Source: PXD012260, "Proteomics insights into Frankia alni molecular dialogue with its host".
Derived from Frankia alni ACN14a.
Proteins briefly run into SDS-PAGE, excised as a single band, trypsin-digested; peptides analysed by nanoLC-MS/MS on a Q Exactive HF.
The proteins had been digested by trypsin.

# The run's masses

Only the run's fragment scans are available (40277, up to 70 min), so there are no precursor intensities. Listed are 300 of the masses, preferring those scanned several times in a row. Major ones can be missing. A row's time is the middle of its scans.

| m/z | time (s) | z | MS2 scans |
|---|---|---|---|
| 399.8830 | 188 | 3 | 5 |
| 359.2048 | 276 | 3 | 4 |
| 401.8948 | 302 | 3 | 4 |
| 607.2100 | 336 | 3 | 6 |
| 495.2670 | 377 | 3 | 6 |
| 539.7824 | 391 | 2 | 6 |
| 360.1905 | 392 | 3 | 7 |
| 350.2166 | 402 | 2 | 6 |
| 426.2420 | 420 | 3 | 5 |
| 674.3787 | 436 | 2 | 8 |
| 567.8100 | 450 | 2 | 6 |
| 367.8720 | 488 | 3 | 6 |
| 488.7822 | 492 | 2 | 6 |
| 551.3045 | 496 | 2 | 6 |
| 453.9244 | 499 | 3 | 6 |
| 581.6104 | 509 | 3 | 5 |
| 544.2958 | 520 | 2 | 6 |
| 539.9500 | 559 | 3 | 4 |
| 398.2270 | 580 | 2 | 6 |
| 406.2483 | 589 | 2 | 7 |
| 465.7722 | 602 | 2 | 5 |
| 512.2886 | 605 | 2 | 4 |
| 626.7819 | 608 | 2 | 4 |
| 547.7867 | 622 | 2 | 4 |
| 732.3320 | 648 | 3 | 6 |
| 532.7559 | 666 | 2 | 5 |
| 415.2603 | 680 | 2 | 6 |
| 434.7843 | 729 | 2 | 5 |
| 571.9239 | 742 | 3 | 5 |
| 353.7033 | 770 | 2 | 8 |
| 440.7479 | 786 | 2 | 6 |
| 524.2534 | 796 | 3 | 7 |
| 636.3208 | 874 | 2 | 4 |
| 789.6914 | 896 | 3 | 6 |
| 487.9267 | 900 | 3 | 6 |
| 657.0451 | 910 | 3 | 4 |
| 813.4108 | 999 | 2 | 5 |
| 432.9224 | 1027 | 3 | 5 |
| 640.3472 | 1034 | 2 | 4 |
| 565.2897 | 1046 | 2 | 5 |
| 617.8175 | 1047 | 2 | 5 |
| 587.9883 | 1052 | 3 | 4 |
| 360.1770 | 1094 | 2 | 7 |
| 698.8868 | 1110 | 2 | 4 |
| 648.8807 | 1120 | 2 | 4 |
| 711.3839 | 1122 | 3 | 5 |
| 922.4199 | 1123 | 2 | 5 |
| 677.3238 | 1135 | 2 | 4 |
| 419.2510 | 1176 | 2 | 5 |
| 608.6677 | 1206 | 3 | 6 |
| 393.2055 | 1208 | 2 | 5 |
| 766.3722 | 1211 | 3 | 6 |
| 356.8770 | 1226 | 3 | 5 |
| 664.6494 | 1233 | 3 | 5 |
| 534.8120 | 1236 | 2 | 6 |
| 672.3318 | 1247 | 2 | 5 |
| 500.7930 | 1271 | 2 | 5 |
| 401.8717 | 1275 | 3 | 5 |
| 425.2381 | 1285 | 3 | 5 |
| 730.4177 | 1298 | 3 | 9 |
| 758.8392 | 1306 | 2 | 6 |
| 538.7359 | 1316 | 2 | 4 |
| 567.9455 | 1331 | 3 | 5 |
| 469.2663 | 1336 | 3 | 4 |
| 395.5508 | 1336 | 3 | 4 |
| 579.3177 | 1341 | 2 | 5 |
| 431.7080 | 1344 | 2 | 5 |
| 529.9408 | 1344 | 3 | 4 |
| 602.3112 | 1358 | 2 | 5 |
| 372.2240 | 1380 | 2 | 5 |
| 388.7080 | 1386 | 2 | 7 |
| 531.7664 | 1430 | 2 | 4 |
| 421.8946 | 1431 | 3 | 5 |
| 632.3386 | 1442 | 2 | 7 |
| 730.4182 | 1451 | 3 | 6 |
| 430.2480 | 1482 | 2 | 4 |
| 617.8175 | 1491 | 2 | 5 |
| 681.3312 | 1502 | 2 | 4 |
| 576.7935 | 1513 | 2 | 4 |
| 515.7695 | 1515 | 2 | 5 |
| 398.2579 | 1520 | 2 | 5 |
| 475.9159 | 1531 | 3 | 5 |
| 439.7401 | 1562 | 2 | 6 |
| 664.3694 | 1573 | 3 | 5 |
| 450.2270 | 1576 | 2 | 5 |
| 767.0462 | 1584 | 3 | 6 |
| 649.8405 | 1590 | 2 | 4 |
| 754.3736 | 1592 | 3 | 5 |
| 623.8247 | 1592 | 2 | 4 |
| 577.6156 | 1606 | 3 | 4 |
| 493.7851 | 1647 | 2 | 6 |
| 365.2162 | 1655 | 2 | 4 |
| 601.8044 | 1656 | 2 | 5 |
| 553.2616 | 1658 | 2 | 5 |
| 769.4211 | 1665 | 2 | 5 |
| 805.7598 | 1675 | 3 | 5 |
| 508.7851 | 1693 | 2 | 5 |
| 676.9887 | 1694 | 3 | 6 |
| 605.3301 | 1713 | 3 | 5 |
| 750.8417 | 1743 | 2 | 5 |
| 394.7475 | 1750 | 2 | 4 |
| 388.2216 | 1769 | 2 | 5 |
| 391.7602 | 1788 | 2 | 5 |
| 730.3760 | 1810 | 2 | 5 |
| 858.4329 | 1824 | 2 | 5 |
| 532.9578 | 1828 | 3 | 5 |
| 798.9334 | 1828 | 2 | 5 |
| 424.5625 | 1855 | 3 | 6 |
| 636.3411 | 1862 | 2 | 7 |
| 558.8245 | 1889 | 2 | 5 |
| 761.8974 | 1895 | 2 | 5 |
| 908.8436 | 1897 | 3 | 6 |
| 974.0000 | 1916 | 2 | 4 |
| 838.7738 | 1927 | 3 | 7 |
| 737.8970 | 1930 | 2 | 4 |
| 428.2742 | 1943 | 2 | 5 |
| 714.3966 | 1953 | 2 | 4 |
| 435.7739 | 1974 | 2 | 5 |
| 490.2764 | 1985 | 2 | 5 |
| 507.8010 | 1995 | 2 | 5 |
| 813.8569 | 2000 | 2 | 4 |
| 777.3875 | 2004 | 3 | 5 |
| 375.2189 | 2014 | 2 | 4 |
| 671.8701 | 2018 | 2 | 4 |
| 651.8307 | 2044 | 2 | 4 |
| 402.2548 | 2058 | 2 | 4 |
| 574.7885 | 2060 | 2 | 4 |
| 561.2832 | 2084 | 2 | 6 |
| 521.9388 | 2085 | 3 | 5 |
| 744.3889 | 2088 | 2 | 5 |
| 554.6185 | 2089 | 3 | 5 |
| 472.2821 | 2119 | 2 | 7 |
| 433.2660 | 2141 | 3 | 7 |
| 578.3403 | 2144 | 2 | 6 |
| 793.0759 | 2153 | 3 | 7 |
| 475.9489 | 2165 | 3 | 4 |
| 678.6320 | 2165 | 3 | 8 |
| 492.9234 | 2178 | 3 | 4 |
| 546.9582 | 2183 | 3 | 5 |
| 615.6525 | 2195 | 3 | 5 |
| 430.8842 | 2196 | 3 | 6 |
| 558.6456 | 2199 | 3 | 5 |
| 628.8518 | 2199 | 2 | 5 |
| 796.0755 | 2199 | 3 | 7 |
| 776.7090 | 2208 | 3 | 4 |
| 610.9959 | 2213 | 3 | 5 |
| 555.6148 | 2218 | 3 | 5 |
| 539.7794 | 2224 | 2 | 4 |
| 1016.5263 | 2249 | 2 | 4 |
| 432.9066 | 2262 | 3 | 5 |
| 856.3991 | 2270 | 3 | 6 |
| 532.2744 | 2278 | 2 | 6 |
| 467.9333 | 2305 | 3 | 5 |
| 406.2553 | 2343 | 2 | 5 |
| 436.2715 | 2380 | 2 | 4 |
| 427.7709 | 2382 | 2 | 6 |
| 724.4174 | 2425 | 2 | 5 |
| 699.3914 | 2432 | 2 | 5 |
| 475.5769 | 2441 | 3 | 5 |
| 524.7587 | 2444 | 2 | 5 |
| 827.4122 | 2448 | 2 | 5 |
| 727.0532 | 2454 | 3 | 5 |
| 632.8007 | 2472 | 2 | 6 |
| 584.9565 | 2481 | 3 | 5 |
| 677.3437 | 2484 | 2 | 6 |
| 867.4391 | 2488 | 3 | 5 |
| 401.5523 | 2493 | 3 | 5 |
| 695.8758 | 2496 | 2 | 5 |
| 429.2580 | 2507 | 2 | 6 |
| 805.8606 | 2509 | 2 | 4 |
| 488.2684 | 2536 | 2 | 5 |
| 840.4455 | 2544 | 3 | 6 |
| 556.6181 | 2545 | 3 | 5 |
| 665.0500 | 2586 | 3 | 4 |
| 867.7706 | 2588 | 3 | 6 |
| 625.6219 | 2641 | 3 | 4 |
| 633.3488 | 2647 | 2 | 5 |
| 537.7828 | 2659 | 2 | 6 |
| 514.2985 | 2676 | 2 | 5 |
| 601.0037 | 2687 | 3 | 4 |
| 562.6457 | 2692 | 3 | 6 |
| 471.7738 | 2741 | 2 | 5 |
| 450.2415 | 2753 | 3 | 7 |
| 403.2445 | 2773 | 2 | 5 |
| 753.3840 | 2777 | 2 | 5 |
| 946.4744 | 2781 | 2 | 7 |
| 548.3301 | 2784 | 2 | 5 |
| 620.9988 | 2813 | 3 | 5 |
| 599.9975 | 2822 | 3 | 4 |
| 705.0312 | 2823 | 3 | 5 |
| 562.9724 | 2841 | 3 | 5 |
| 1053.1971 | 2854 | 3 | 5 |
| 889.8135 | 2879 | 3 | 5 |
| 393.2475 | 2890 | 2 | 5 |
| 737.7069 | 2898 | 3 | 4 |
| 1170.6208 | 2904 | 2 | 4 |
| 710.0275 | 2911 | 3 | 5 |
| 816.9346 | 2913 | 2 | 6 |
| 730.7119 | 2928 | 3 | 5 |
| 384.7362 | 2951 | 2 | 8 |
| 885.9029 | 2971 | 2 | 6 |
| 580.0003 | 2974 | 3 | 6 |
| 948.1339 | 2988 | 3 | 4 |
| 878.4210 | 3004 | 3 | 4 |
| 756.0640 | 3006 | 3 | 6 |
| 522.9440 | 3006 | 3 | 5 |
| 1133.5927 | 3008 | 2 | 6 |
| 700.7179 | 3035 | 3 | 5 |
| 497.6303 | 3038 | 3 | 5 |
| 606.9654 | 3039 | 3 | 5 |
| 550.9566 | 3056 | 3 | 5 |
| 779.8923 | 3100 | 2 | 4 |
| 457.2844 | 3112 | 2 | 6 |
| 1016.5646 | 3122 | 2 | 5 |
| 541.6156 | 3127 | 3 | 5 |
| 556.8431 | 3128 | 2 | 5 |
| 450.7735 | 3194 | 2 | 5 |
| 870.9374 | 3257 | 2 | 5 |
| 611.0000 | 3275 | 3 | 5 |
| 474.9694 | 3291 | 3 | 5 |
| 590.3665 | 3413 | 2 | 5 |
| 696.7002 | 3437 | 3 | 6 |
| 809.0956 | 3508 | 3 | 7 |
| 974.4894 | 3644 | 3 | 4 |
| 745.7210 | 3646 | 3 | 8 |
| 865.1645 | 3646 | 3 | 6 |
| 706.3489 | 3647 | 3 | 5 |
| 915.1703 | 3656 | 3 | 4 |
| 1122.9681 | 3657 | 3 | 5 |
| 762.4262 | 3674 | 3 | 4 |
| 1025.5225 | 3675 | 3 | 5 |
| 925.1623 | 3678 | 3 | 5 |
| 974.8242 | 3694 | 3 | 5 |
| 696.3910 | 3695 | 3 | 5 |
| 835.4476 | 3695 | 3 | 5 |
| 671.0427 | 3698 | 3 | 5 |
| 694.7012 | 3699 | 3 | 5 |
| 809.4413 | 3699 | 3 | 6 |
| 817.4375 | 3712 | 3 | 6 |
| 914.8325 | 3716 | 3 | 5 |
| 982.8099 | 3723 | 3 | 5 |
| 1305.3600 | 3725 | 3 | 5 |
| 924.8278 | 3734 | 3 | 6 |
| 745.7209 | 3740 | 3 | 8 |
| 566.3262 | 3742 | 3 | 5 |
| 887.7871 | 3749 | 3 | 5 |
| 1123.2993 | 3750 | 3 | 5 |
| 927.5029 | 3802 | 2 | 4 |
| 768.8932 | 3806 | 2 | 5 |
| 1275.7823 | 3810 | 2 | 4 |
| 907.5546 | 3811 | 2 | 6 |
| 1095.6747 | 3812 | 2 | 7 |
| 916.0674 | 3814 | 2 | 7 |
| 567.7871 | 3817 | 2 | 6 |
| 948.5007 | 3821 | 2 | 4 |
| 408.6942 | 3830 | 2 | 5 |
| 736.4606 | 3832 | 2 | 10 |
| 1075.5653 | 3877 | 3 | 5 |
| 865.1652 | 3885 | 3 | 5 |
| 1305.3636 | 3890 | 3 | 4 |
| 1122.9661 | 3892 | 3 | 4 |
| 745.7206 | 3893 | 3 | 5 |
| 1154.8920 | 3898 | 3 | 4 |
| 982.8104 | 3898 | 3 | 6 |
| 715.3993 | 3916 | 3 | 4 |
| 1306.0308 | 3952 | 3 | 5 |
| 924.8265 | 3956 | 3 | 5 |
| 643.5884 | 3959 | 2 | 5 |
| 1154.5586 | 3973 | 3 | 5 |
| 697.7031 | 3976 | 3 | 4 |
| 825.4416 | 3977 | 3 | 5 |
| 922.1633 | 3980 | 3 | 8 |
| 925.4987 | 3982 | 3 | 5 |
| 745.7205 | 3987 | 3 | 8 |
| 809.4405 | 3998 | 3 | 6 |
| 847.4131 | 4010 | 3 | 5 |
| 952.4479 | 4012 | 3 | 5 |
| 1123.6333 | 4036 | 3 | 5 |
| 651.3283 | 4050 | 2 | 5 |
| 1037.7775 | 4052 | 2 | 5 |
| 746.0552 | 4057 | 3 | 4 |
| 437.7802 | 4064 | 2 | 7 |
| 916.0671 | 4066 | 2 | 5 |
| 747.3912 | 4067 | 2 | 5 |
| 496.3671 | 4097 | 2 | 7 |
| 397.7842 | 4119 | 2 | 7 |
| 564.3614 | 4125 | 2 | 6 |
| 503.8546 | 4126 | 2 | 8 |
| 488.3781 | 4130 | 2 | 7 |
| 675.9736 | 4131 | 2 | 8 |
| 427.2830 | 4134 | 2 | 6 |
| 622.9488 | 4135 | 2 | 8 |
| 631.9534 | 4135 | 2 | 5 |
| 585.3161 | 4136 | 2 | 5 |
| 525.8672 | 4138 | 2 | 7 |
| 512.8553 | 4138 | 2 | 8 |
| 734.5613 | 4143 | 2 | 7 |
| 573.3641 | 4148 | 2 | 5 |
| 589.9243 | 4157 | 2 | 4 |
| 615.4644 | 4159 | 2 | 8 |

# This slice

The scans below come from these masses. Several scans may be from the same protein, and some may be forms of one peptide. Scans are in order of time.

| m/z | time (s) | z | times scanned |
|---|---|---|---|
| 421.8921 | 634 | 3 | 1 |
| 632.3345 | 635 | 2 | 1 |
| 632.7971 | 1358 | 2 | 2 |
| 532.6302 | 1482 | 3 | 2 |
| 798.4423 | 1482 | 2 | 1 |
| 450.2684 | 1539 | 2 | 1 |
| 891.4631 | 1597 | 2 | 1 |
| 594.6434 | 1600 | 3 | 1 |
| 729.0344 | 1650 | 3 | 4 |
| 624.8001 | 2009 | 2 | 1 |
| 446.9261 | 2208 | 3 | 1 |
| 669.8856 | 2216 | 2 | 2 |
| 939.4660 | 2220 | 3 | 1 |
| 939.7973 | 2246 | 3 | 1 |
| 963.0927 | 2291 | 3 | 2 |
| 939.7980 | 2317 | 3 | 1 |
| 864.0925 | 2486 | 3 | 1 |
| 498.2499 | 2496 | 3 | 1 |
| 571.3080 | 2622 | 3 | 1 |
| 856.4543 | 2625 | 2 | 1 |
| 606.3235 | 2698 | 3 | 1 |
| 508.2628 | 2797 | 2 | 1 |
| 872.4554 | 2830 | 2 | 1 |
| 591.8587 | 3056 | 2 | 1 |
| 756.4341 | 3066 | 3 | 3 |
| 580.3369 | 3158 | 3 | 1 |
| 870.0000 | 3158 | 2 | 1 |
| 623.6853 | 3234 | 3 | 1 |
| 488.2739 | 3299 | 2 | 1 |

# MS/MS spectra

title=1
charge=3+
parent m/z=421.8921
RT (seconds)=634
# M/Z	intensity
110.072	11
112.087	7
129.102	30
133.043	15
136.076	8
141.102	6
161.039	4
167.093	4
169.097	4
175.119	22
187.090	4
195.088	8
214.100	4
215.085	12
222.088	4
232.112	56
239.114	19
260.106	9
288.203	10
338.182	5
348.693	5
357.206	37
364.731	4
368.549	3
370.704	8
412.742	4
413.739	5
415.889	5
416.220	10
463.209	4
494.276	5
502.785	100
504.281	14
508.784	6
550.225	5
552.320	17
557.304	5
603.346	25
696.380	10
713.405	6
Ions assigned:
112.087	imm. R-17
133.043	a1
136.076	imm. Y
175.119	y1
232.112	a2
260.106	b2
348.693	y6-17^2+
357.206	y6^2+
368.549	y9^3+
412.742	y7-17^2+
415.889	parent-18^3+
416.220	parent-17^3+
494.276	y8-17^2+
502.785	y8^2+
552.320	y9^2+
696.380	y6-17
713.405	y6
Proposed peptides:
1) C[Carbamidomethyl]VYKPVRGER (fairly high)
Source protein: Phosphatidylinositol 3-and 4-kinase (FRAAL2856, Q0RLV4)

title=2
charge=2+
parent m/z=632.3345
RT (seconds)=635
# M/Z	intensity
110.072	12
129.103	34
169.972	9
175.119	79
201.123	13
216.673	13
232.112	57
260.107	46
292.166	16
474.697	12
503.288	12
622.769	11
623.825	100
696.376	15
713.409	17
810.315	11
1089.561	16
Same neutral mass as scan 1, at another charge and at about the same time. Recurring here: scan 1's b2, y1 and y6.
Ions assigned:
175.119	y1
232.112	a2
260.107	b2
292.166	internal YK
623.825	parent-17^2+
696.376	y6-17
713.409	y6
1089.561	b9
Proposed peptides:
1) C[Carbamidomethyl]VYKPVRGER (fairly high)
Source protein: Phosphatidylinositol 3-and 4-kinase (FRAAL2856, Q0RLV4)

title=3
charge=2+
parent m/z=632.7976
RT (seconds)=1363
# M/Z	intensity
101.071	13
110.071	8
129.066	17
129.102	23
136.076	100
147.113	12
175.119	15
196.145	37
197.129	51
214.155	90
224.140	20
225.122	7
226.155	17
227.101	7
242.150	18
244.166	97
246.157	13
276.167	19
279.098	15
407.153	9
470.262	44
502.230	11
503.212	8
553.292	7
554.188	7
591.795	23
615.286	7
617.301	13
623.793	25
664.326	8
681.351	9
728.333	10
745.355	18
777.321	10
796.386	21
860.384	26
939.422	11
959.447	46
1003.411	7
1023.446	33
Ions assigned:
101.071	a1
129.102	y1-18
136.076	imm. Y
147.113	y1
214.155	a2
224.140	b2-18
225.122	b2-17
226.155	y2-18
227.101	internal PE
242.150	b2
244.166	y2
279.098	internal YD
407.153	internal YDQ
470.262	y4
502.230	b4-18
503.212	b4-17
554.188	internal YDQM[Oxidation]
617.301	y5
623.793	parent-18^2+
728.333	y6-17
745.355	y6
777.321	b6-18
796.386	y7-64
860.384	y7
959.447	y8-64
1003.411	b8-18
1023.446	y8
Proposed peptides:
1) QIYDQM[Oxidation]PEPK (high)
Source protein: NADH-quinone oxidoreductase subunit B (nuoB, Q0RRW7)

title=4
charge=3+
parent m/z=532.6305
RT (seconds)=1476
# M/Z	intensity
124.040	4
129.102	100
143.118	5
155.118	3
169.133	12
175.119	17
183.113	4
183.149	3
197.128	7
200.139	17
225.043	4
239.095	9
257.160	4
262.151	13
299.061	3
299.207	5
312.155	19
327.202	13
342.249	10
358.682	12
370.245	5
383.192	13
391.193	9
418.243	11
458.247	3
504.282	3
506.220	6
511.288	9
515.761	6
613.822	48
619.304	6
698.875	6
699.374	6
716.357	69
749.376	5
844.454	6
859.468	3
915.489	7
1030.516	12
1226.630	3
Ions assigned:
169.133	internal PV-28
175.119	y1
183.113	b2-17
197.128	internal PV
200.139	b2
257.160	b3
262.151	y2
299.207	internal KGI
312.155	internal PVD
342.249	a4
358.682	y6^2+
370.245	b4
383.192	internal PVDA
391.193	y3
458.247	y8^2+
506.220	y4
511.288	internal PVDAK
515.761	y9^2+
613.822	y11^2+
619.304	y5
698.875	y13^2+
699.374	y13^2+ isotope
716.357	y6
844.454	y7
915.489	y8
1030.516	y9
1226.630	y11
Proposed peptides:
1) AKGIPVDAKPLDESR (high)
Source protein: NADH-quinone oxidoreductase subunit B (nuoB, Q0RRW7)

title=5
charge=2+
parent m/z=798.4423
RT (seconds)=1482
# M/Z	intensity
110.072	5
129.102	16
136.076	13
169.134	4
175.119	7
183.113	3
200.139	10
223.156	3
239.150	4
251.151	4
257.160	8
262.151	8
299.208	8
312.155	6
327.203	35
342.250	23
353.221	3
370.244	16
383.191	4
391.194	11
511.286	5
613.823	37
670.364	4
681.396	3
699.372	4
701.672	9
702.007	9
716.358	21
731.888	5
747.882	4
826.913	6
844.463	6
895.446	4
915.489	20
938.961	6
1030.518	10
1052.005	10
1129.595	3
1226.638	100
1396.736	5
The same neutral mass as scan 4, at another charge and at about the same time. Shared peaks include that scan's y1, y2, y3, y6, y8, y9, y11 and y11^2+.
Ions assigned:
175.119	y1
183.113	b2-17
200.139	b2
239.150	b3-18
257.160	b3
262.151	y2
299.208	internal KGI
312.155	internal PVD
342.250	a4
353.221	b4-17
370.244	b4
383.191	internal PVDA
391.194	y3
511.286	internal PVDAK
613.823	y11^2+
670.364	y12^2+
681.396	b7
716.358	y6
915.489	y8
1030.518	y9
1129.595	y10
1226.638	y11
1396.736	y13
Proposed peptides:
1) AKGIPVDAKPLDESR (high)
Source protein: NADH-quinone oxidoreductase subunit B (nuoB, Q0RRW7)

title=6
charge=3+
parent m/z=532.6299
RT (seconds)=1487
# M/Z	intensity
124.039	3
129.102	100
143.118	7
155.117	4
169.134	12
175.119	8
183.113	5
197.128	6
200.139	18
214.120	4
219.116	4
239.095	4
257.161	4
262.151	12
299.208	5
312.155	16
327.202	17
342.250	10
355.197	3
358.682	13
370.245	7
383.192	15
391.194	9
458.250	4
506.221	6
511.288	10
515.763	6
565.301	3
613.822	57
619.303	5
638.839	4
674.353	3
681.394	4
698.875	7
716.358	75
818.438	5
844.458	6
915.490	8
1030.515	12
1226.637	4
Same precursor as scan 4 and at about the same time. Shared peaks include scan 4's y7, y8, y8^2+, y9, y9^2+, y11, y11^2+ and y13^2+.
Ions assigned:
169.134	internal PV-28
175.119	y1
183.113	b2-17
197.128	internal PV
200.139	b2
257.161	b3
262.151	y2
299.208	internal KGI
312.155	internal PVD
342.250	a4
358.682	y6^2+
370.245	b4
383.192	internal PVDA
391.194	y3
458.250	y8^2+
506.221	y4
511.288	internal PVDAK
515.763	y9^2+
565.301	y10^2+
613.822	y11^2+
619.303	y5
681.394	b7
698.875	y13^2+
716.358	y6
844.458	y7
915.490	y8
1030.515	y9
1226.637	y11
Proposed peptides:
1) AKGIPVDAKPLDESR (high)
Source protein: NADH-quinone oxidoreductase subunit B (nuoB, Q0RRW7)

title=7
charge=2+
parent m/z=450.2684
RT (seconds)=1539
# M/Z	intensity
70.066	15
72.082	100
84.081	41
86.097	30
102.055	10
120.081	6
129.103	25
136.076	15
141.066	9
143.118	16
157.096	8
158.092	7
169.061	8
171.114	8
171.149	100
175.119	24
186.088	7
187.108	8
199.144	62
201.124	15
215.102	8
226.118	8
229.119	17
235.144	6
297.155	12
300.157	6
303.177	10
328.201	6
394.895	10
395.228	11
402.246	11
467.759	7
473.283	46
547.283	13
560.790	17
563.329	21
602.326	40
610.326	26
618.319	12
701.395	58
Ions assigned:
72.082	imm. V
102.055	imm. E
143.118	internal AV-28
158.092	y1-17
171.114	internal AV
171.149	a2
175.119	y1
199.144	b2
201.124	internal VE-28
229.119	internal VE
300.157	internal VEA
303.177	y3
402.246	y4
473.283	y5
602.326	y6
701.395	y7
Proposed peptides:
1) VVVEAVAGR (high)
Source protein: 4-hydroxy-tetrahydrodipicolinate synthase (dapA, Q0RDU6)

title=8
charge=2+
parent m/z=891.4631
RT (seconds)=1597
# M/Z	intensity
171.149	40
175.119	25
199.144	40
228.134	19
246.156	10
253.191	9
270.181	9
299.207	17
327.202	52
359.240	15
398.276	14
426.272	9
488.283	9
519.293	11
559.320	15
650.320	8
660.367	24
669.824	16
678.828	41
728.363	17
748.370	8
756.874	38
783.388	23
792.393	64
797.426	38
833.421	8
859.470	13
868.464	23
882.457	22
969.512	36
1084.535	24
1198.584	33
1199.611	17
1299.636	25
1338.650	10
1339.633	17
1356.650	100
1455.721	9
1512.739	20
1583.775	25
Ions assigned:
171.149	a2
175.119	y1
199.144	b2
228.134	internal VAG
246.156	y2
270.181	b3
299.207	a4
327.202	b4
359.240	y3
398.276	a5
426.272	b5
488.283	y4
559.320	y5
650.320	y12^2+
660.367	y6
669.824	y13-18^2+
678.828	y13^2+
728.363	y14^2+
756.874	y15^2+
783.388	y16-18^2+
792.393	y16^2+
797.426	y7
833.421	y17-17^2+
868.464	y8
882.457	parent-18^2+
969.512	y9
1084.535	y10
1198.584	y11
1299.636	y12
1338.650	y13-18
1339.633	y13-17
1356.650	y13
1455.721	y14
1512.739	y15
1583.775	y16
Proposed peptides:
1) VVAGVGTNDTAHTAELAR (high)
Source protein: 4-hydroxy-tetrahydrodipicolinate synthase (dapA, Q0RDU6)

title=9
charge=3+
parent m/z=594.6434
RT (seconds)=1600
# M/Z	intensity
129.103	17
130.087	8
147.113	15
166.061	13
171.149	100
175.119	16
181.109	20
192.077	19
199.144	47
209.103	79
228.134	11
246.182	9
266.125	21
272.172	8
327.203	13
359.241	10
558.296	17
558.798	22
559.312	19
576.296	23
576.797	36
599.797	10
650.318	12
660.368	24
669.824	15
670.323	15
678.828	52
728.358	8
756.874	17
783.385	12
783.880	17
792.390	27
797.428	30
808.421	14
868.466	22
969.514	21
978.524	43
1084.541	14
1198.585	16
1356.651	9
Same neutral mass as scan 8, at another charge and at about the same time. Recurring here: that scan's y10, y11, y12^2+, y13, y13^2+, y14^2+, y15^2+ and y16^2+.
Ions assigned:
171.149	a2
175.119	y1
181.109	internal AH-28
199.144	b2
209.103	internal AH
228.134	internal VAG
327.203	b4
359.241	y3
599.797	y11^2+
650.318	y12^2+
660.368	y6
669.824	y13-18^2+
670.323	y13-17^2+
678.828	y13^2+
728.358	y14^2+
756.874	y15^2+
783.385	y16-18^2+
783.880	y16-17^2+
792.390	y16^2+
797.428	y7
868.466	y8
969.514	y9
1084.541	y10
1198.585	y11
1356.651	y13
Proposed peptides:
1) VVAGVGTNDTAHTAELAR (high)
Source protein: 4-hydroxy-tetrahydrodipicolinate synthase (dapA, Q0RDU6)

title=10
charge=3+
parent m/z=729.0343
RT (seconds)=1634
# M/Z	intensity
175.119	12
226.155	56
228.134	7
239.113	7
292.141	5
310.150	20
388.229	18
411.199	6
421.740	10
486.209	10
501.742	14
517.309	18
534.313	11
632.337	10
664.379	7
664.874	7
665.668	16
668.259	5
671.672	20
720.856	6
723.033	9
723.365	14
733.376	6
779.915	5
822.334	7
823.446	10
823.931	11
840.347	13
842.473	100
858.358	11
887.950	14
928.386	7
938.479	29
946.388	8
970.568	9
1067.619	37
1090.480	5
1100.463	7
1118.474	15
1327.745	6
Ions assigned:
175.119	y1
226.155	internal PK
239.113	internal HT
292.141	b3-18
310.150	b3
411.199	b4
421.740	y8^2+
517.309	y5
534.313	y10^2+
632.337	y6
671.672	y19^3+
723.033	parent-18^3+
723.365	parent-17^3+
779.915	y15^2+
840.347	b9-18
842.473	y8
858.358	b9
887.950	y17^2+
938.479	y18^2+
970.568	y9
1067.619	y10
1090.480	a11
1100.463	b11-18
1118.474	b11
1327.745	y12
Proposed peptides:
1) TAHTESGSSPYPKPIDVATAR (high)
Source protein: NADH-quinone oxidoreductase subunit B (nuoB, Q0RRW7)

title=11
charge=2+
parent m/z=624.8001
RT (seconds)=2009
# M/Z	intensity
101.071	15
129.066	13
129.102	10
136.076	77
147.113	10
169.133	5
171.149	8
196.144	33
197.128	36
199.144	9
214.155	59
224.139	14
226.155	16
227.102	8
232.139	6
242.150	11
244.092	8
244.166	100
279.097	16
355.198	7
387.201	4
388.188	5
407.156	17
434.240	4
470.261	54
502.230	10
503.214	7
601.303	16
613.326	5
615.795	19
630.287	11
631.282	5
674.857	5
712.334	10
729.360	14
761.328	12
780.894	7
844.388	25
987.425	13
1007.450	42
Relative to scan 3, the neutral mass is about 15.99 Da lighter. The peaks in common include that scan's b2, y1, y2 and y4. Shifted by that mass: scan 3's y5 to 601.303, y6 to 729.360, y7 to 844.388, y8 to 1007.450.
Ions assigned:
101.071	a1
129.102	y1-18
136.076	imm. Y
147.113	y1
214.155	a2
224.139	b2-18
226.155	y2-18
227.102	internal PE
242.150	b2
244.092	internal DQ
244.166	y2
279.097	internal YD
355.198	y3-18
387.201	b3-18
388.188	b3-17
407.156	internal YDQ
470.261	y4
502.230	b4-18
503.214	b4-17
601.303	y5
615.795	parent-18^2+
630.287	b5-18
712.334	y6-17
729.360	y6
761.328	b6-18
844.388	y7
987.425	b8-18
1007.450	y8
Proposed peptides:
1) QIYDQMPEPK (high)
Source protein: NADH-quinone oxidoreductase subunit B (nuoB, Q0RRW7)

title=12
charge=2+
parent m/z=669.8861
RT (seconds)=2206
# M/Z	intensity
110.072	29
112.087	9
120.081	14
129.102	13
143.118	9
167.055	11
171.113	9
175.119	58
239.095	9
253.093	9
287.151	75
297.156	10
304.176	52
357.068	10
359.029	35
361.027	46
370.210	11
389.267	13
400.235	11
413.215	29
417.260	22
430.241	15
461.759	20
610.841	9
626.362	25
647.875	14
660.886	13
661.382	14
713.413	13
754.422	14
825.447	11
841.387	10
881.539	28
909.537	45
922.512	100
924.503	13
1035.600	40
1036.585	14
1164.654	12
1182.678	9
Ions assigned:
112.087	imm. R-17
120.081	imm. F
175.119	y1
287.151	b2-17
297.156	internal PAGA
304.176	b2
389.267	a3
400.235	b3-17
413.215	y4-17
417.260	b3
430.241	y4
461.759	y10^2+
626.362	y6
660.886	parent-18^2+
661.382	parent-17^2+
713.413	b7
754.422	y8
825.447	y9
881.539	a9
909.537	b9
922.512	y10
1035.600	y11
1164.654	b12
Proposed peptides:
1) FRIPAGAPVPTGR (high)
Source protein: NADH-quinone oxidoreductase subunit B (nuoB, Q0RRW7)

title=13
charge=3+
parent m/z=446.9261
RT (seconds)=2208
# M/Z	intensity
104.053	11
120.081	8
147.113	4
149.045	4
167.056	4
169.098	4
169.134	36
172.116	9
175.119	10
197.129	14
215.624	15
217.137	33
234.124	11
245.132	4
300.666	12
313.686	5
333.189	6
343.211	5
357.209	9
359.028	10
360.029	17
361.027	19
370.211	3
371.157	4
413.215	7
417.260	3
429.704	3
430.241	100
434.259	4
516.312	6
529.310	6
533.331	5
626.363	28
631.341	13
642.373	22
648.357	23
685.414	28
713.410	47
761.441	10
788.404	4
The same neutral mass as scan 12, in a different charge state and at about the same time. Recurring here: scan 12's b3, b7, y1, y4 and y6.
Ions assigned:
120.081	imm. F
169.098	internal PA
169.134	internal PV-28
175.119	y1
197.129	internal PV
215.624	y4^2+
313.686	y6^2+
333.189	y3
357.209	b7^2+
413.215	y4-17
417.260	b3
430.241	y4
529.310	y5
626.363	y6
642.373	b6
685.414	a7
713.410	b7
Proposed peptides:
1) FRIPAGAPVPTGR (high)
Source protein: NADH-quinone oxidoreductase subunit B (nuoB, Q0RRW7)
Another precursor seems to contribute: MIDVSSIK (2+, m/z 446.74): y1 147.113, b2 245.132, y4 434.259, y5 533.331, y6 648.357, y7 761.441

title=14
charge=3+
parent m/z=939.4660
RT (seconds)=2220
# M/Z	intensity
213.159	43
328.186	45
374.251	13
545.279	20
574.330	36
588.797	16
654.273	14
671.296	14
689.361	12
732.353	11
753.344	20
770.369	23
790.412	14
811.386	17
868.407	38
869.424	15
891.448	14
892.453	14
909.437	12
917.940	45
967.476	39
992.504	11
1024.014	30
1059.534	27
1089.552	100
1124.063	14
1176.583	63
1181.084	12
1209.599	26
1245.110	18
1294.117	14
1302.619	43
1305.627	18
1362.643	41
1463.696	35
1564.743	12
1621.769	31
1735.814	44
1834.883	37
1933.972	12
Ions assigned:
213.159	b2
328.186	b3
374.251	y3
545.279	y10^2+
574.330	y5
588.797	y11^2+
689.361	y6
732.353	y14^2+
753.344	b8-17
770.369	b8
790.412	y7
811.386	y16^2+
868.407	y17^2+
891.448	y8
892.453	y8 isotope
909.437	y18-17^2+
917.940	y18^2+
967.476	y19^2+
992.504	y9
1024.014	y20^2+
1059.534	y21^2+
1089.552	y10
1124.063	y22^2+
1176.583	y11
1181.084	y23^2+
1209.599	y24^2+
1245.110	y25^2+
1294.117	y26-17^2+
1302.619	y26^2+
1305.627	y12
1362.643	y13
1463.696	y14
1564.743	y15
1621.769	y16
1735.814	y17
1834.883	y18
Proposed peptides:
1) LVDAGNEALVVNGTTGESPTTTDAEKAR (high)
Source protein: 4-hydroxy-tetrahydrodipicolinate synthase (dapA, Q0RDU6)

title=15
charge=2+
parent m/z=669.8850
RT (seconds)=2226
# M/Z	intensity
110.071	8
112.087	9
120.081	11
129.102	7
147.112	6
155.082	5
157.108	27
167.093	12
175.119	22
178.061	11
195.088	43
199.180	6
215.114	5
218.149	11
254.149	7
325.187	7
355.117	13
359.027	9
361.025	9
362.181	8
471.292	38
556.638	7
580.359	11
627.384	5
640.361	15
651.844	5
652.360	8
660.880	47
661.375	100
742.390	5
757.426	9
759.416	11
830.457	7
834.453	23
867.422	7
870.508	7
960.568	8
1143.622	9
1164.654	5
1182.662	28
Ions assigned:
112.087	imm. R-17
120.081	imm. F
157.108	y1-18
175.119	y1
215.114	y2-17
362.181	y3-17
580.359	b6
660.880	parent-18^2+
661.375	parent-17^2+
742.390	y7-17
757.426	b8-17
759.416	y7
830.457	y8
960.568	b10
1164.654	b12
1182.662	y12
Proposed peptides:
1) RPAAIAPPSVFGR (fairly high)
Source protein: NADH-quinone oxidoreductase subunit B (nuoB, Q0RRW7)

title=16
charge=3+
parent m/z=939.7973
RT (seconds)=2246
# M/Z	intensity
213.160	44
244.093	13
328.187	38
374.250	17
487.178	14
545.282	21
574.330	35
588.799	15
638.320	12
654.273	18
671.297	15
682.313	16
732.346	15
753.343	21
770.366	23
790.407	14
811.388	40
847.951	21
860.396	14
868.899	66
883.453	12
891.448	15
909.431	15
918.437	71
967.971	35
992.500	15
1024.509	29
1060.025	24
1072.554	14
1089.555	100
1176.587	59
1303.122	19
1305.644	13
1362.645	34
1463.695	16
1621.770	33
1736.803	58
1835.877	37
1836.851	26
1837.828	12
Compared with scan 14, the neutral mass is about 0.99 Da heavier. Recurring here: scan 14's y11, y11^2+, y12, y13, y14, y14^2+, y16 and y16^2+. Moved by the same mass, divided by the ion's charge: scan 14's y17 to 1736.803, y17^2+ to 868.899, y18 to 1835.877, y18^2+ to 918.437, y19^2+ to 967.971.
Ions assigned:
213.160	b2
244.093	internal NE
328.187	b3
374.250	y3
545.282	y10^2+
574.330	y5
588.799	y11^2+
682.313	b7-17
732.346	y14^2+
753.343	b8-17
770.366	b8
790.407	y7
811.388	y16^2+
860.396	y17-17^2+
868.899	y17^2+
883.453	b9
891.448	y8
909.431	y18-18^2+
918.437	y18^2+
967.971	y19^2+
992.500	y9
1024.509	y20^2+
1060.025	y21^2+
1089.555	y10
1176.587	y11
1303.122	y26^2+
1305.644	y12
1362.645	y13
1463.695	y14
1621.770	y16
1736.803	y17
1835.877	y18
Proposed peptides:
1) LVDAGNEALVVN[Deamidated]GTTGESPTTTDAEKAR (high)
Source protein: 4-hydroxy-tetrahydrodipicolinate synthase (dapA, Q0RDU6)

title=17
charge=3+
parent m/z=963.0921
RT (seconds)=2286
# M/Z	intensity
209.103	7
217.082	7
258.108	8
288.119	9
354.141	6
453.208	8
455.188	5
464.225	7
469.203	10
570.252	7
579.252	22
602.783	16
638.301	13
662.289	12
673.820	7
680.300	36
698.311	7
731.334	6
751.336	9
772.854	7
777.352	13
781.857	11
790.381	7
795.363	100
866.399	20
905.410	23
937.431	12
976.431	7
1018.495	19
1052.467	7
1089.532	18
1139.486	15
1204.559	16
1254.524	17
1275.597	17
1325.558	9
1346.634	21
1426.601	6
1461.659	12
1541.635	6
Ions assigned:
209.103	b2
217.082	internal DT
258.108	internal ADA
288.119	internal TAD
354.141	internal THD
453.208	b10^2+
455.188	internal THDT
464.225	internal PGATH
469.203	y4
570.252	y5
579.252	internal PGATHD
602.783	b13^2+
638.301	b14^2+
673.820	b15^2+
680.300	y7-18
698.311	y7
731.334	b16^2+
772.854	b17-18^2+
777.352	y8-18
781.857	b17^2+
790.381	b9
795.363	y8
866.399	y9
905.410	b10
937.431	y10
1018.495	b11
1052.467	y11
1089.532	b12
1139.486	y12
1204.559	b13
1254.524	y13
1275.597	b14
1325.558	y14
1346.634	b15
1426.601	y15
1461.659	b16
1541.635	y16
Proposed peptides:
1) AHGPGPTTADIADAADTADSDAAPGATHDTP (high)
Source protein: NADH-quinone oxidoreductase subunit B (nuoB, Q0RRW7)

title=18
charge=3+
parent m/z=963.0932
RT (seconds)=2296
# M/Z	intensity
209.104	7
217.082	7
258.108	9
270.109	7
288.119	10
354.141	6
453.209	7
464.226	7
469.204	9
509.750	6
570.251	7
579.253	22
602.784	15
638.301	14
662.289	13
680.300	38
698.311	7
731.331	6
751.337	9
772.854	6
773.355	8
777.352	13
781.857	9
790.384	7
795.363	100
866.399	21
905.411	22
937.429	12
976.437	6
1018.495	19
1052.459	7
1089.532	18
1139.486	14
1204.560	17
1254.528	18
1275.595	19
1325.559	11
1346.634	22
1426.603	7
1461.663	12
Same precursor as scan 17 and at about the same time. Recurring here: scan 17's y8, y9, y10, y11, y12, y13, y14 and y15.
Ions assigned:
209.104	b2
217.082	internal DT
258.108	internal ADA
270.109	internal TAD-18
288.119	internal TAD
354.141	internal THD
453.209	b10^2+
464.226	internal PGATH
469.204	y4
509.750	b11^2+
570.251	y5
579.253	internal PGATHD
602.784	b13^2+
638.301	b14^2+
680.300	y7-18
698.311	y7
731.331	b16^2+
772.854	b17-18^2+
773.355	b17-18^2+ isotope
777.352	y8-18
781.857	b17^2+
790.384	b9
795.363	y8
866.399	y9
905.411	b10
937.429	y10
1018.495	b11
1052.459	y11
1089.532	b12
1139.486	y12
1204.560	b13
1254.528	y13
1275.595	b14
1325.559	y14
1346.634	b15
1426.603	y15
1461.663	b16
Proposed peptides:
1) AHGPGPTTADIADAADTADSDAAPGATHDTP (high)
Source protein: NADH-quinone oxidoreductase subunit B (nuoB, Q0RRW7)

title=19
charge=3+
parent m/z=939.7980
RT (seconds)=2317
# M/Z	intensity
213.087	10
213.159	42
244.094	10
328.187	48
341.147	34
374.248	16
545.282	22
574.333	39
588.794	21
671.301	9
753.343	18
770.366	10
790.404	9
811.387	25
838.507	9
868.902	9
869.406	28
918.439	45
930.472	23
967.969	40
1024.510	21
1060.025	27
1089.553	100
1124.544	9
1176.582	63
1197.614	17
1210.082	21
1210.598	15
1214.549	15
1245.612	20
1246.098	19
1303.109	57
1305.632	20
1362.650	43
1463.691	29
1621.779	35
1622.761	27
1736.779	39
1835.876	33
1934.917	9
The same precursor as scan 16. Shared peaks include that scan's y17, y17^2+, y18, y18^2+, y19^2+, y20^2+, y21^2+ and y26^2+.
Ions assigned:
213.159	b2
244.094	internal NE
328.187	b3
374.248	y3
545.282	y10^2+
574.333	y5
588.794	y11^2+
753.343	b8-17
770.366	b8
790.404	y7
811.387	y16^2+
868.902	y17^2+
918.439	y18^2+
967.969	y19^2+
1024.510	y20^2+
1060.025	y21^2+
1089.553	y10
1124.544	y22^2+
1176.582	y11
1210.082	y24^2+
1245.612	y25^2+
1303.109	y26^2+
1305.632	y12
1362.650	y13
1463.691	y14
1621.779	y16
1736.779	y17
1835.876	y18
1934.917	y19
Proposed peptides:
1) LVDAGNEALVVN[Deamidated]GTTGESPTTTDAEKAR (high)
Source protein: 4-hydroxy-tetrahydrodipicolinate synthase (dapA, Q0RDU6)

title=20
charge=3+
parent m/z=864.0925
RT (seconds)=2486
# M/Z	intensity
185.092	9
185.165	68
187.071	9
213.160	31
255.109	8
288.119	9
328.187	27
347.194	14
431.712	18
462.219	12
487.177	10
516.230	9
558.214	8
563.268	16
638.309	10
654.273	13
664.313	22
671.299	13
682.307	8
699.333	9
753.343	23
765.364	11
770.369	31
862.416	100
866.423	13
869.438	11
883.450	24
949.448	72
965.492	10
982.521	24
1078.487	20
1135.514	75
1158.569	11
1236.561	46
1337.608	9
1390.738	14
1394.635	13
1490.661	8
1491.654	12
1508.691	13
Ions assigned:
185.092	internal SP
185.165	a2
187.071	internal DA
213.160	b2
288.119	internal TGE
328.187	b3
347.194	y3
431.712	y8^2+
462.219	y4
516.230	internal PTTTD
563.268	y5
664.313	y6
682.307	b7-17
699.333	b7
753.343	b8-17
765.364	y7
770.369	b8
862.416	y8
866.423	b9-17
883.450	b9
949.448	y9
965.492	b10-17
982.521	b10
1078.487	y10
1135.514	y11
1236.561	y12
1337.608	y13
1394.635	y14
1490.661	y15-18
1491.654	y15-17
Proposed peptides:
1) LVDAGNEALVVNGTTGESPTTTDAEK isolated at M+1 (high)
Source protein: 4-hydroxy-tetrahydrodipicolinate synthase (dapA, Q0RDU6)

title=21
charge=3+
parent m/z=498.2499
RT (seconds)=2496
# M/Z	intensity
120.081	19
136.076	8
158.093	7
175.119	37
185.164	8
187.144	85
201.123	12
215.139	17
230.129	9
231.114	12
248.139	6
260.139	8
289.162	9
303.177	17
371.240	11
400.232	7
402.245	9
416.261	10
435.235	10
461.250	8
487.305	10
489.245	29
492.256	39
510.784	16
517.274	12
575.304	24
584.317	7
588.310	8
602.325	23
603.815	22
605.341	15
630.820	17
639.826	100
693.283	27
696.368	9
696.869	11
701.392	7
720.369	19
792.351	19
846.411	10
Ions assigned:
136.076	imm. Y
158.093	y1-17
175.119	y1
303.177	y3
416.261	y4
584.317	y6-18
602.325	y6
693.283	b5
701.392	y7
792.351	b6
Proposed peptides:
1) ERYDEVVDALGAR (high)
Source protein: Acetaldehyde dehydrogenase (aldH, Q0RKD9)

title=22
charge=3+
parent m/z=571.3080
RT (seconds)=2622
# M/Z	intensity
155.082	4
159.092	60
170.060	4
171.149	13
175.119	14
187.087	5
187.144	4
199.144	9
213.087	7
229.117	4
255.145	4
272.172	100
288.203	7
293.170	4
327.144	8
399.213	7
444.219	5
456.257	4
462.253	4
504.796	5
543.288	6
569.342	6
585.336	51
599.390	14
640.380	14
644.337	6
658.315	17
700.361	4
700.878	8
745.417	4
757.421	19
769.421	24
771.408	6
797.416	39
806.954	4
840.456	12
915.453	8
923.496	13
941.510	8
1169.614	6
Ions assigned:
175.119	y1
213.087	internal DP
229.117	internal DL
255.145	y2-17
272.172	y2
444.219	y4
456.257	b4
462.253	b9-18^2+
543.288	y5
569.342	b5
640.380	b6
658.315	y6
769.421	b7
771.408	y7
840.456	b8
923.496	b9-18
941.510	b9
1169.614	b11
Proposed peptides:
1) LRADLAEATLDVGDPR (fairly high)
Source protein: 4-hydroxy-tetrahydrodipicolinate synthase (dapA, Q0RDU6)

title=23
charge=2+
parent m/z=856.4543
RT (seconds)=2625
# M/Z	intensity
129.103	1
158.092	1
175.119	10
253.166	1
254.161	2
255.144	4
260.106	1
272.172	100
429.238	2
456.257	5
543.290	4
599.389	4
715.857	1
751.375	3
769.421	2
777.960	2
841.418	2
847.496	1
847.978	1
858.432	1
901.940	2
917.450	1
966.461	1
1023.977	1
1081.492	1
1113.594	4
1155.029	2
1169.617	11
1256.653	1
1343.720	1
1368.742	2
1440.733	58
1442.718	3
Same neutral mass as scan 22, at another charge and at about the same time. Recurring here: scan 22's b4, b7, b11, y1, y2 and y5.
Ions assigned:
158.092	y1-17
175.119	y1
253.166	b2-17
254.161	y2-18
255.144	y2-17
272.172	y2
429.238	internal TLDV
456.257	b4
543.290	y5
769.421	b7
1169.617	b11
1256.653	y12
1440.733	b14
1442.718	y14
Proposed peptides:
1) LRADLAEATLDVGDPR (fairly high)
Source protein: 4-hydroxy-tetrahydrodipicolinate synthase (dapA, Q0RDU6)

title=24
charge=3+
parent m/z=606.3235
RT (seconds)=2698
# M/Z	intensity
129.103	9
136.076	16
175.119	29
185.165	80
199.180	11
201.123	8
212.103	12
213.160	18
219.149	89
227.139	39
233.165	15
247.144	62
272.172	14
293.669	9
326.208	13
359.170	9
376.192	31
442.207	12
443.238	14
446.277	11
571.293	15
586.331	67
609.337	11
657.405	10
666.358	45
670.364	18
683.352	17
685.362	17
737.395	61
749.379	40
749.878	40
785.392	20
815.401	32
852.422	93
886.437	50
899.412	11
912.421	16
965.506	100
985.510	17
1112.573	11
Ions assigned: -
Proposed peptides: no peptide assigned

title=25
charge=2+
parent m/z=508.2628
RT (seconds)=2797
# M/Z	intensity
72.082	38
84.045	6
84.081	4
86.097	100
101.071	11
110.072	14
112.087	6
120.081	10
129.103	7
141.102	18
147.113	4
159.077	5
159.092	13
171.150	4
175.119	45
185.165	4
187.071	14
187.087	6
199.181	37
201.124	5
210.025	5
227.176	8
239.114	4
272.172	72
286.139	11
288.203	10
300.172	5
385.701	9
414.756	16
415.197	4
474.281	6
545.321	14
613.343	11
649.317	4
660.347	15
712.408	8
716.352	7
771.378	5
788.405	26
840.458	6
Ions assigned:
86.097	imm. L/I
112.087	imm. R-17
159.092	imm. W
175.119	y1
272.172	y2
300.172	b2
415.197	b3
716.352	y6
Proposed peptides:
1) LWDITDPR (very low)
Source protein: Serine/threonine protein kinase G-protein beta WD-40 repeat (FRAAL1244, Q0RRB5), if the peptide is right

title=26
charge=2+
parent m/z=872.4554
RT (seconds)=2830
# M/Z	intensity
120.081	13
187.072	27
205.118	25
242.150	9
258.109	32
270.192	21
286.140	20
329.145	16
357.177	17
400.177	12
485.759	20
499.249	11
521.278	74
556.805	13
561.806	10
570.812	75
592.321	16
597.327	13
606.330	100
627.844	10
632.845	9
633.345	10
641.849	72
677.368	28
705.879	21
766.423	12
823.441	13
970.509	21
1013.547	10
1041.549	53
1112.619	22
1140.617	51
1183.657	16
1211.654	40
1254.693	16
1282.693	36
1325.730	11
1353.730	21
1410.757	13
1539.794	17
Ions assigned:
120.081	imm. F
187.072	internal GE
205.118	y2
242.150	internal AVA
258.109	internal AGE
270.192	b2
286.140	internal GEV
329.145	internal SGPS
357.177	internal AGEV
485.759	b10^2+
521.278	b11^2+
561.806	b12-18^2+
570.812	b12^2+
597.327	b13-18^2+
606.330	b13^2+
632.845	b14-18^2+
633.345	b14-18^2+ isotope
641.849	b14^2+
677.368	b15^2+
705.879	b16^2+
766.423	b8
823.441	b9
970.509	b10
1013.547	a11
1041.549	b11
1112.619	a12
1140.617	b12
1183.657	a13
1211.654	b13
1254.693	a14
1282.693	b14
1325.730	a15
1353.730	b15
1410.757	b16
1539.794	b17
Proposed peptides:
1) RLPSGPSAGFAVAAAGEVS (high)
Source protein: 4-hydroxy-tetrahydrodipicolinate synthase (dapA, Q0RDU6)

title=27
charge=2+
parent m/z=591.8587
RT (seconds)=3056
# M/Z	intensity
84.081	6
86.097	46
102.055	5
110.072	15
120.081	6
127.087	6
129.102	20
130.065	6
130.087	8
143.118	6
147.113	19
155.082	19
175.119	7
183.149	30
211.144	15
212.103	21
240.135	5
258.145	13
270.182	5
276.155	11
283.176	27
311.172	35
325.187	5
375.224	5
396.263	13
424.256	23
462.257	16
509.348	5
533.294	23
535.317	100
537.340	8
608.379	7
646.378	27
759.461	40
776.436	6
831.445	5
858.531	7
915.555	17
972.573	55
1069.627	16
Ions assigned:
84.081	imm. K-17
86.097	imm. L/I
102.055	imm. E
127.087	internal PG-28
129.102	y1-18
130.087	y1-17
147.113	y1
155.082	internal PG
183.149	a2
211.144	b2
212.103	internal PGG
258.145	y2-18
270.182	internal GVL
276.155	y2
311.172	internal PGGV
325.187	b4
375.224	y3
396.263	a5
424.256	b5
462.257	y4
509.348	a6
533.294	y5
535.317	y11^2+
537.340	b6
646.378	y6
759.461	y7
858.531	y8
915.555	y9
972.573	y10
1069.627	y11
Proposed peptides:
1) LPGGVLLASVEK (high)
Source protein: NADH-quinone oxidoreductase subunit B (nuoB, Q0RRW7)

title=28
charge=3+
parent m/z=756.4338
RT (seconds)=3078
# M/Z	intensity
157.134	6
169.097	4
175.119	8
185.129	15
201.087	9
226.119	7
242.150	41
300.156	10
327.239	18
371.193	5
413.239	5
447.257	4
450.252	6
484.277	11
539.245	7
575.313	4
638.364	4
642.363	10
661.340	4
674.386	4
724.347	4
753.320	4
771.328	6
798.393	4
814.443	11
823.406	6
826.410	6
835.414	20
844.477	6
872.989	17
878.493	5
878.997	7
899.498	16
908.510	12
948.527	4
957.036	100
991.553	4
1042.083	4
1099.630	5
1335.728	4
Ions assigned:
157.134	a2
169.097	internal PA
175.119	y1
185.129	b2
201.087	internal AE
226.119	internal PAG
242.150	b3
300.156	internal AEV
371.193	internal AEVA
642.363	y6
814.443	y8
844.477	y16^2+
872.989	y17^2+
899.498	y18-18^2+
908.510	y18^2+
948.527	y19-17^2+
957.036	y19^2+
1042.083	y21^2+
1335.728	y13
Proposed peptides:
1) LAGLPAGPVRPPLVDATPAEVAR (fairly high)
Source protein: 4-hydroxy-tetrahydrodipicolinate synthase (dapA, Q0RDU6)

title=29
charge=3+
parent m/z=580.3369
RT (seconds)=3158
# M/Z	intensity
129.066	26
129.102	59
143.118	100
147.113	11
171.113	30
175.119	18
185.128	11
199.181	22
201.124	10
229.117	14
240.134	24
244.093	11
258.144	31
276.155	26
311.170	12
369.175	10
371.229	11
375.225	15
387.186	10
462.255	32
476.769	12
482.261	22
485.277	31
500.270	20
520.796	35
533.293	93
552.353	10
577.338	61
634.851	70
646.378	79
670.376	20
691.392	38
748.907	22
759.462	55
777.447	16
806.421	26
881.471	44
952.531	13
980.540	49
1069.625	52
Relative to scan 27, the neutral mass is about 556.29 Da heavier. Shared peaks include that scan's y1, y2, y3, y4, y5, y6, y7 and y11. Moved by the same mass: that scan's b4 to 881.471 (b9 here), b5 to 980.540 (b10 here).
Ions assigned:
129.102	y1-18
143.118	a2
147.113	y1
171.113	b2
185.128	internal LA
201.124	internal VE-28
229.117	internal VE
258.144	y2-18
276.155	y2
311.170	internal PGGV
369.175	internal EEK-18
371.229	y7-18^2+
375.225	y3
387.186	internal EEK
462.255	y4
482.261	b10-17^2+
500.270	internal LEEK
533.293	y5
646.378	y6
670.376	b6
759.462	y7
881.471	b9
980.540	b10
1069.625	y11
Proposed peptides:
1) GLEEKLPGGVLLASVEK (high)
Source protein: NADH-quinone oxidoreductase subunit B (nuoB, Q0RRW7)

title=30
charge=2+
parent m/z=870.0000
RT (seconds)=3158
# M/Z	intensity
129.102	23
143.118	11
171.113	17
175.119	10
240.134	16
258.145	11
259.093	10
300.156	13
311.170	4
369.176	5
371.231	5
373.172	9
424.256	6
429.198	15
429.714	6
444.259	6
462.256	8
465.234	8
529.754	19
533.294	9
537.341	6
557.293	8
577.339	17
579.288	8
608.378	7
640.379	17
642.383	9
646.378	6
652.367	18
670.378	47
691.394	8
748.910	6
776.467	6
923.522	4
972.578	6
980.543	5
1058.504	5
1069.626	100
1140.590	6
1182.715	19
The same neutral mass as scan 29, at another charge and at about the same time. Shared peaks include that scan's b2, b6, b10, y4, y5, y6 and y11.
Ions assigned:
129.102	y1-18
143.118	a2
171.113	b2
258.145	y2-18
259.093	internal EE
300.156	b3
311.170	internal PGGV
371.231	internal EKL
424.256	internal PGGVL
429.198	b4
462.256	y4
533.294	y5
537.341	internal PGGVLL
557.293	b5
642.383	a6
646.378	y6
652.367	b6-18
670.378	b6
972.578	y10
980.543	b10
1069.626	y11
1182.715	y12
Proposed peptides:
1) GLEEKLPGGVLLASVEK (high)
Source protein: NADH-quinone oxidoreductase subunit B (nuoB, Q0RRW7)

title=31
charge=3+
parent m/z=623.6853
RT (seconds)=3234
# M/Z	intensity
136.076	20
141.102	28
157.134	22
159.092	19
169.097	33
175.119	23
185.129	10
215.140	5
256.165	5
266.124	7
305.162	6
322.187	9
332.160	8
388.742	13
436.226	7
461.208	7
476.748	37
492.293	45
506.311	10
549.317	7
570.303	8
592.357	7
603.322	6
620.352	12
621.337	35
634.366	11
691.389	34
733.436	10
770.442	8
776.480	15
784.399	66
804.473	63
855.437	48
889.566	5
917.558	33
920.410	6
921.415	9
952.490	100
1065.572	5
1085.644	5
Ions assigned:
136.076	imm. Y
141.102	internal PA-28
157.134	a2
169.097	internal PA
175.119	y1
185.129	b2
256.165	b3
266.124	internal HQ
305.162	y2-17
322.187	y2
332.160	internal PAY
476.748	y8^2+
492.293	y4
506.311	b5
603.322	y5-18
621.337	y5
634.366	b6
691.389	b7
776.480	a8
784.399	y6
804.473	b8
855.437	y7
889.566	a9
917.558	b9
952.490	y8
1065.572	y9
1085.644	b11
Proposed peptides:
1) AIALHQGLLPAYEGIFR (high)
Source protein: 4-hydroxy-tetrahydrodipicolinate synthase (dapA, Q0RDU6)

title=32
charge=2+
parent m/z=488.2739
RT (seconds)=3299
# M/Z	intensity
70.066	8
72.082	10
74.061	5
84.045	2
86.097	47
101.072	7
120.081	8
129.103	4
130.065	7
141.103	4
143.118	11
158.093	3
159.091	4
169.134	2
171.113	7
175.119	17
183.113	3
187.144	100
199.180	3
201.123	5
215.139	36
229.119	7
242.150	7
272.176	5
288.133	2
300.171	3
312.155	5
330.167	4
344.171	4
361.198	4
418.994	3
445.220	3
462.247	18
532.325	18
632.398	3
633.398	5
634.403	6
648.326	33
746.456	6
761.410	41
Ions assigned:
74.061	a1
86.097	imm. L/I
158.093	y1-17
159.091	imm. W
175.119	y1
187.144	a2
215.139	b2
272.176	internal LW-28
288.133	internal WT
300.171	internal LW
344.171	y2-17
361.198	y2
445.220	y3-17
462.247	y3
648.326	y4
761.410	y5
Proposed peptides:
1) TLLWTWR (high)
Source protein: Phosphatidylinositol 3-and 4-kinase (FRAAL2856, Q0RLV4)

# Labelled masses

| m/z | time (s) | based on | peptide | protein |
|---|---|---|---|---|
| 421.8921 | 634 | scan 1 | C[Carbamidomethyl]VYKPVRGER | Phosphatidylinositol 3-and 4-kinase (Q0RLV4) |
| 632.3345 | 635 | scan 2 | C[Carbamidomethyl]VYKPVRGER | Phosphatidylinositol 3-and 4-kinase (Q0RLV4) |
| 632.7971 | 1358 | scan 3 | QIYDQM[Oxidation]PEPK | nuoB |
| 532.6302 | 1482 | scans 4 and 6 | AKGIPVDAKPLDESR | nuoB |
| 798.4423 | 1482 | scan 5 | AKGIPVDAKPLDESR | nuoB |
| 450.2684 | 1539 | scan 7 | VVVEAVAGR | dapA |
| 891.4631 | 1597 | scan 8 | VVAGVGTNDTAHTAELAR | dapA |
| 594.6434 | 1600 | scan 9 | VVAGVGTNDTAHTAELAR | dapA |
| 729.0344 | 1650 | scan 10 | TAHTESGSSPYPKPIDVATAR | nuoB |
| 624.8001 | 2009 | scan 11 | QIYDQMPEPK | nuoB |
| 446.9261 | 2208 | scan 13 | FRIPAGAPVPTGR | nuoB |
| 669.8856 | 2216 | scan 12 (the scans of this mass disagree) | FRIPAGAPVPTGR | nuoB |
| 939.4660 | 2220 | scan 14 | LVDAGNEALVVNGTTGESPTTTDAEKAR | dapA |
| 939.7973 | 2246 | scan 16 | LVDAGNEALVVN[Deamidated]GTTGESPTTTDAEKAR | dapA |
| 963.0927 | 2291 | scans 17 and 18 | AHGPGPTTADIADAADTADSDAAPGATHDTP | nuoB |
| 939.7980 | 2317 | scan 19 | LVDAGNEALVVN[Deamidated]GTTGESPTTTDAEKAR | dapA |
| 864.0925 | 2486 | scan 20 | LVDAGNEALVVNGTTGESPTTTDAEK isolated at M+1 | dapA |
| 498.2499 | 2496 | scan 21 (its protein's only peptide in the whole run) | ERYDEVVDALGAR | aldH (rests on one peptide) |
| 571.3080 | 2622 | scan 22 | LRADLAEATLDVGDPR | dapA |
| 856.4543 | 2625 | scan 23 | LRADLAEATLDVGDPR | dapA |
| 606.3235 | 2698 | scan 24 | unknown | - |
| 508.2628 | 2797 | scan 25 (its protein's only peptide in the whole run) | LWDITDPR (only a guess) | Serine/threonine protein kinase G-protein beta WD-40 repeat (Q0RRB5), if the peptide is right (rests on one peptide) |
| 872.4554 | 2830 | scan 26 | RLPSGPSAGFAVAAAGEVS | dapA |
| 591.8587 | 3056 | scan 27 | LPGGVLLASVEK | nuoB |
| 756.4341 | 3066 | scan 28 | LAGLPAGPVRPPLVDATPAEVAR | dapA |
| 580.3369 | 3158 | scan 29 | GLEEKLPGGVLLASVEK | nuoB |
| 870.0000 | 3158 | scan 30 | GLEEKLPGGVLLASVEK | nuoB |
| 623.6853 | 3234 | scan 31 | AIALHQGLLPAYEGIFR | dapA |
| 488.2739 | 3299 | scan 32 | TLLWTWR | Phosphatidylinositol 3-and 4-kinase (Q0RLV4) |

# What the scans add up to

- Scans 1, 2 and 32: 2 peptides of Phosphatidylinositol 3-and 4-kinase (FRAAL2856, Q0RLV4). These scans cover residues 65-74 and 186-192 of its 259 residues.
- Scans 3, 4, 5, 6, 10, 11, 12, 13, 15, 17, 18, 27, 29 and 30: 8 peptides of NADH-quinone oxidoreductase subunit B (nuoB, Q0RRW7). These scans cover residues 2-18, 86-95, 159-179, 200-212 and 223-281 of its 281 residues.
- Scans 7, 8, 9, 14, 16, 19, 20, 22, 23, 26, 28 and 31: 8 peptides of 4-hydroxy-tetrahydrodipicolinate synthase (dapA, Q0RDU6). These scans cover residues 27-54, 58-66, 69-86, 223-239, 252-290 and 296-314 of its 314 residues.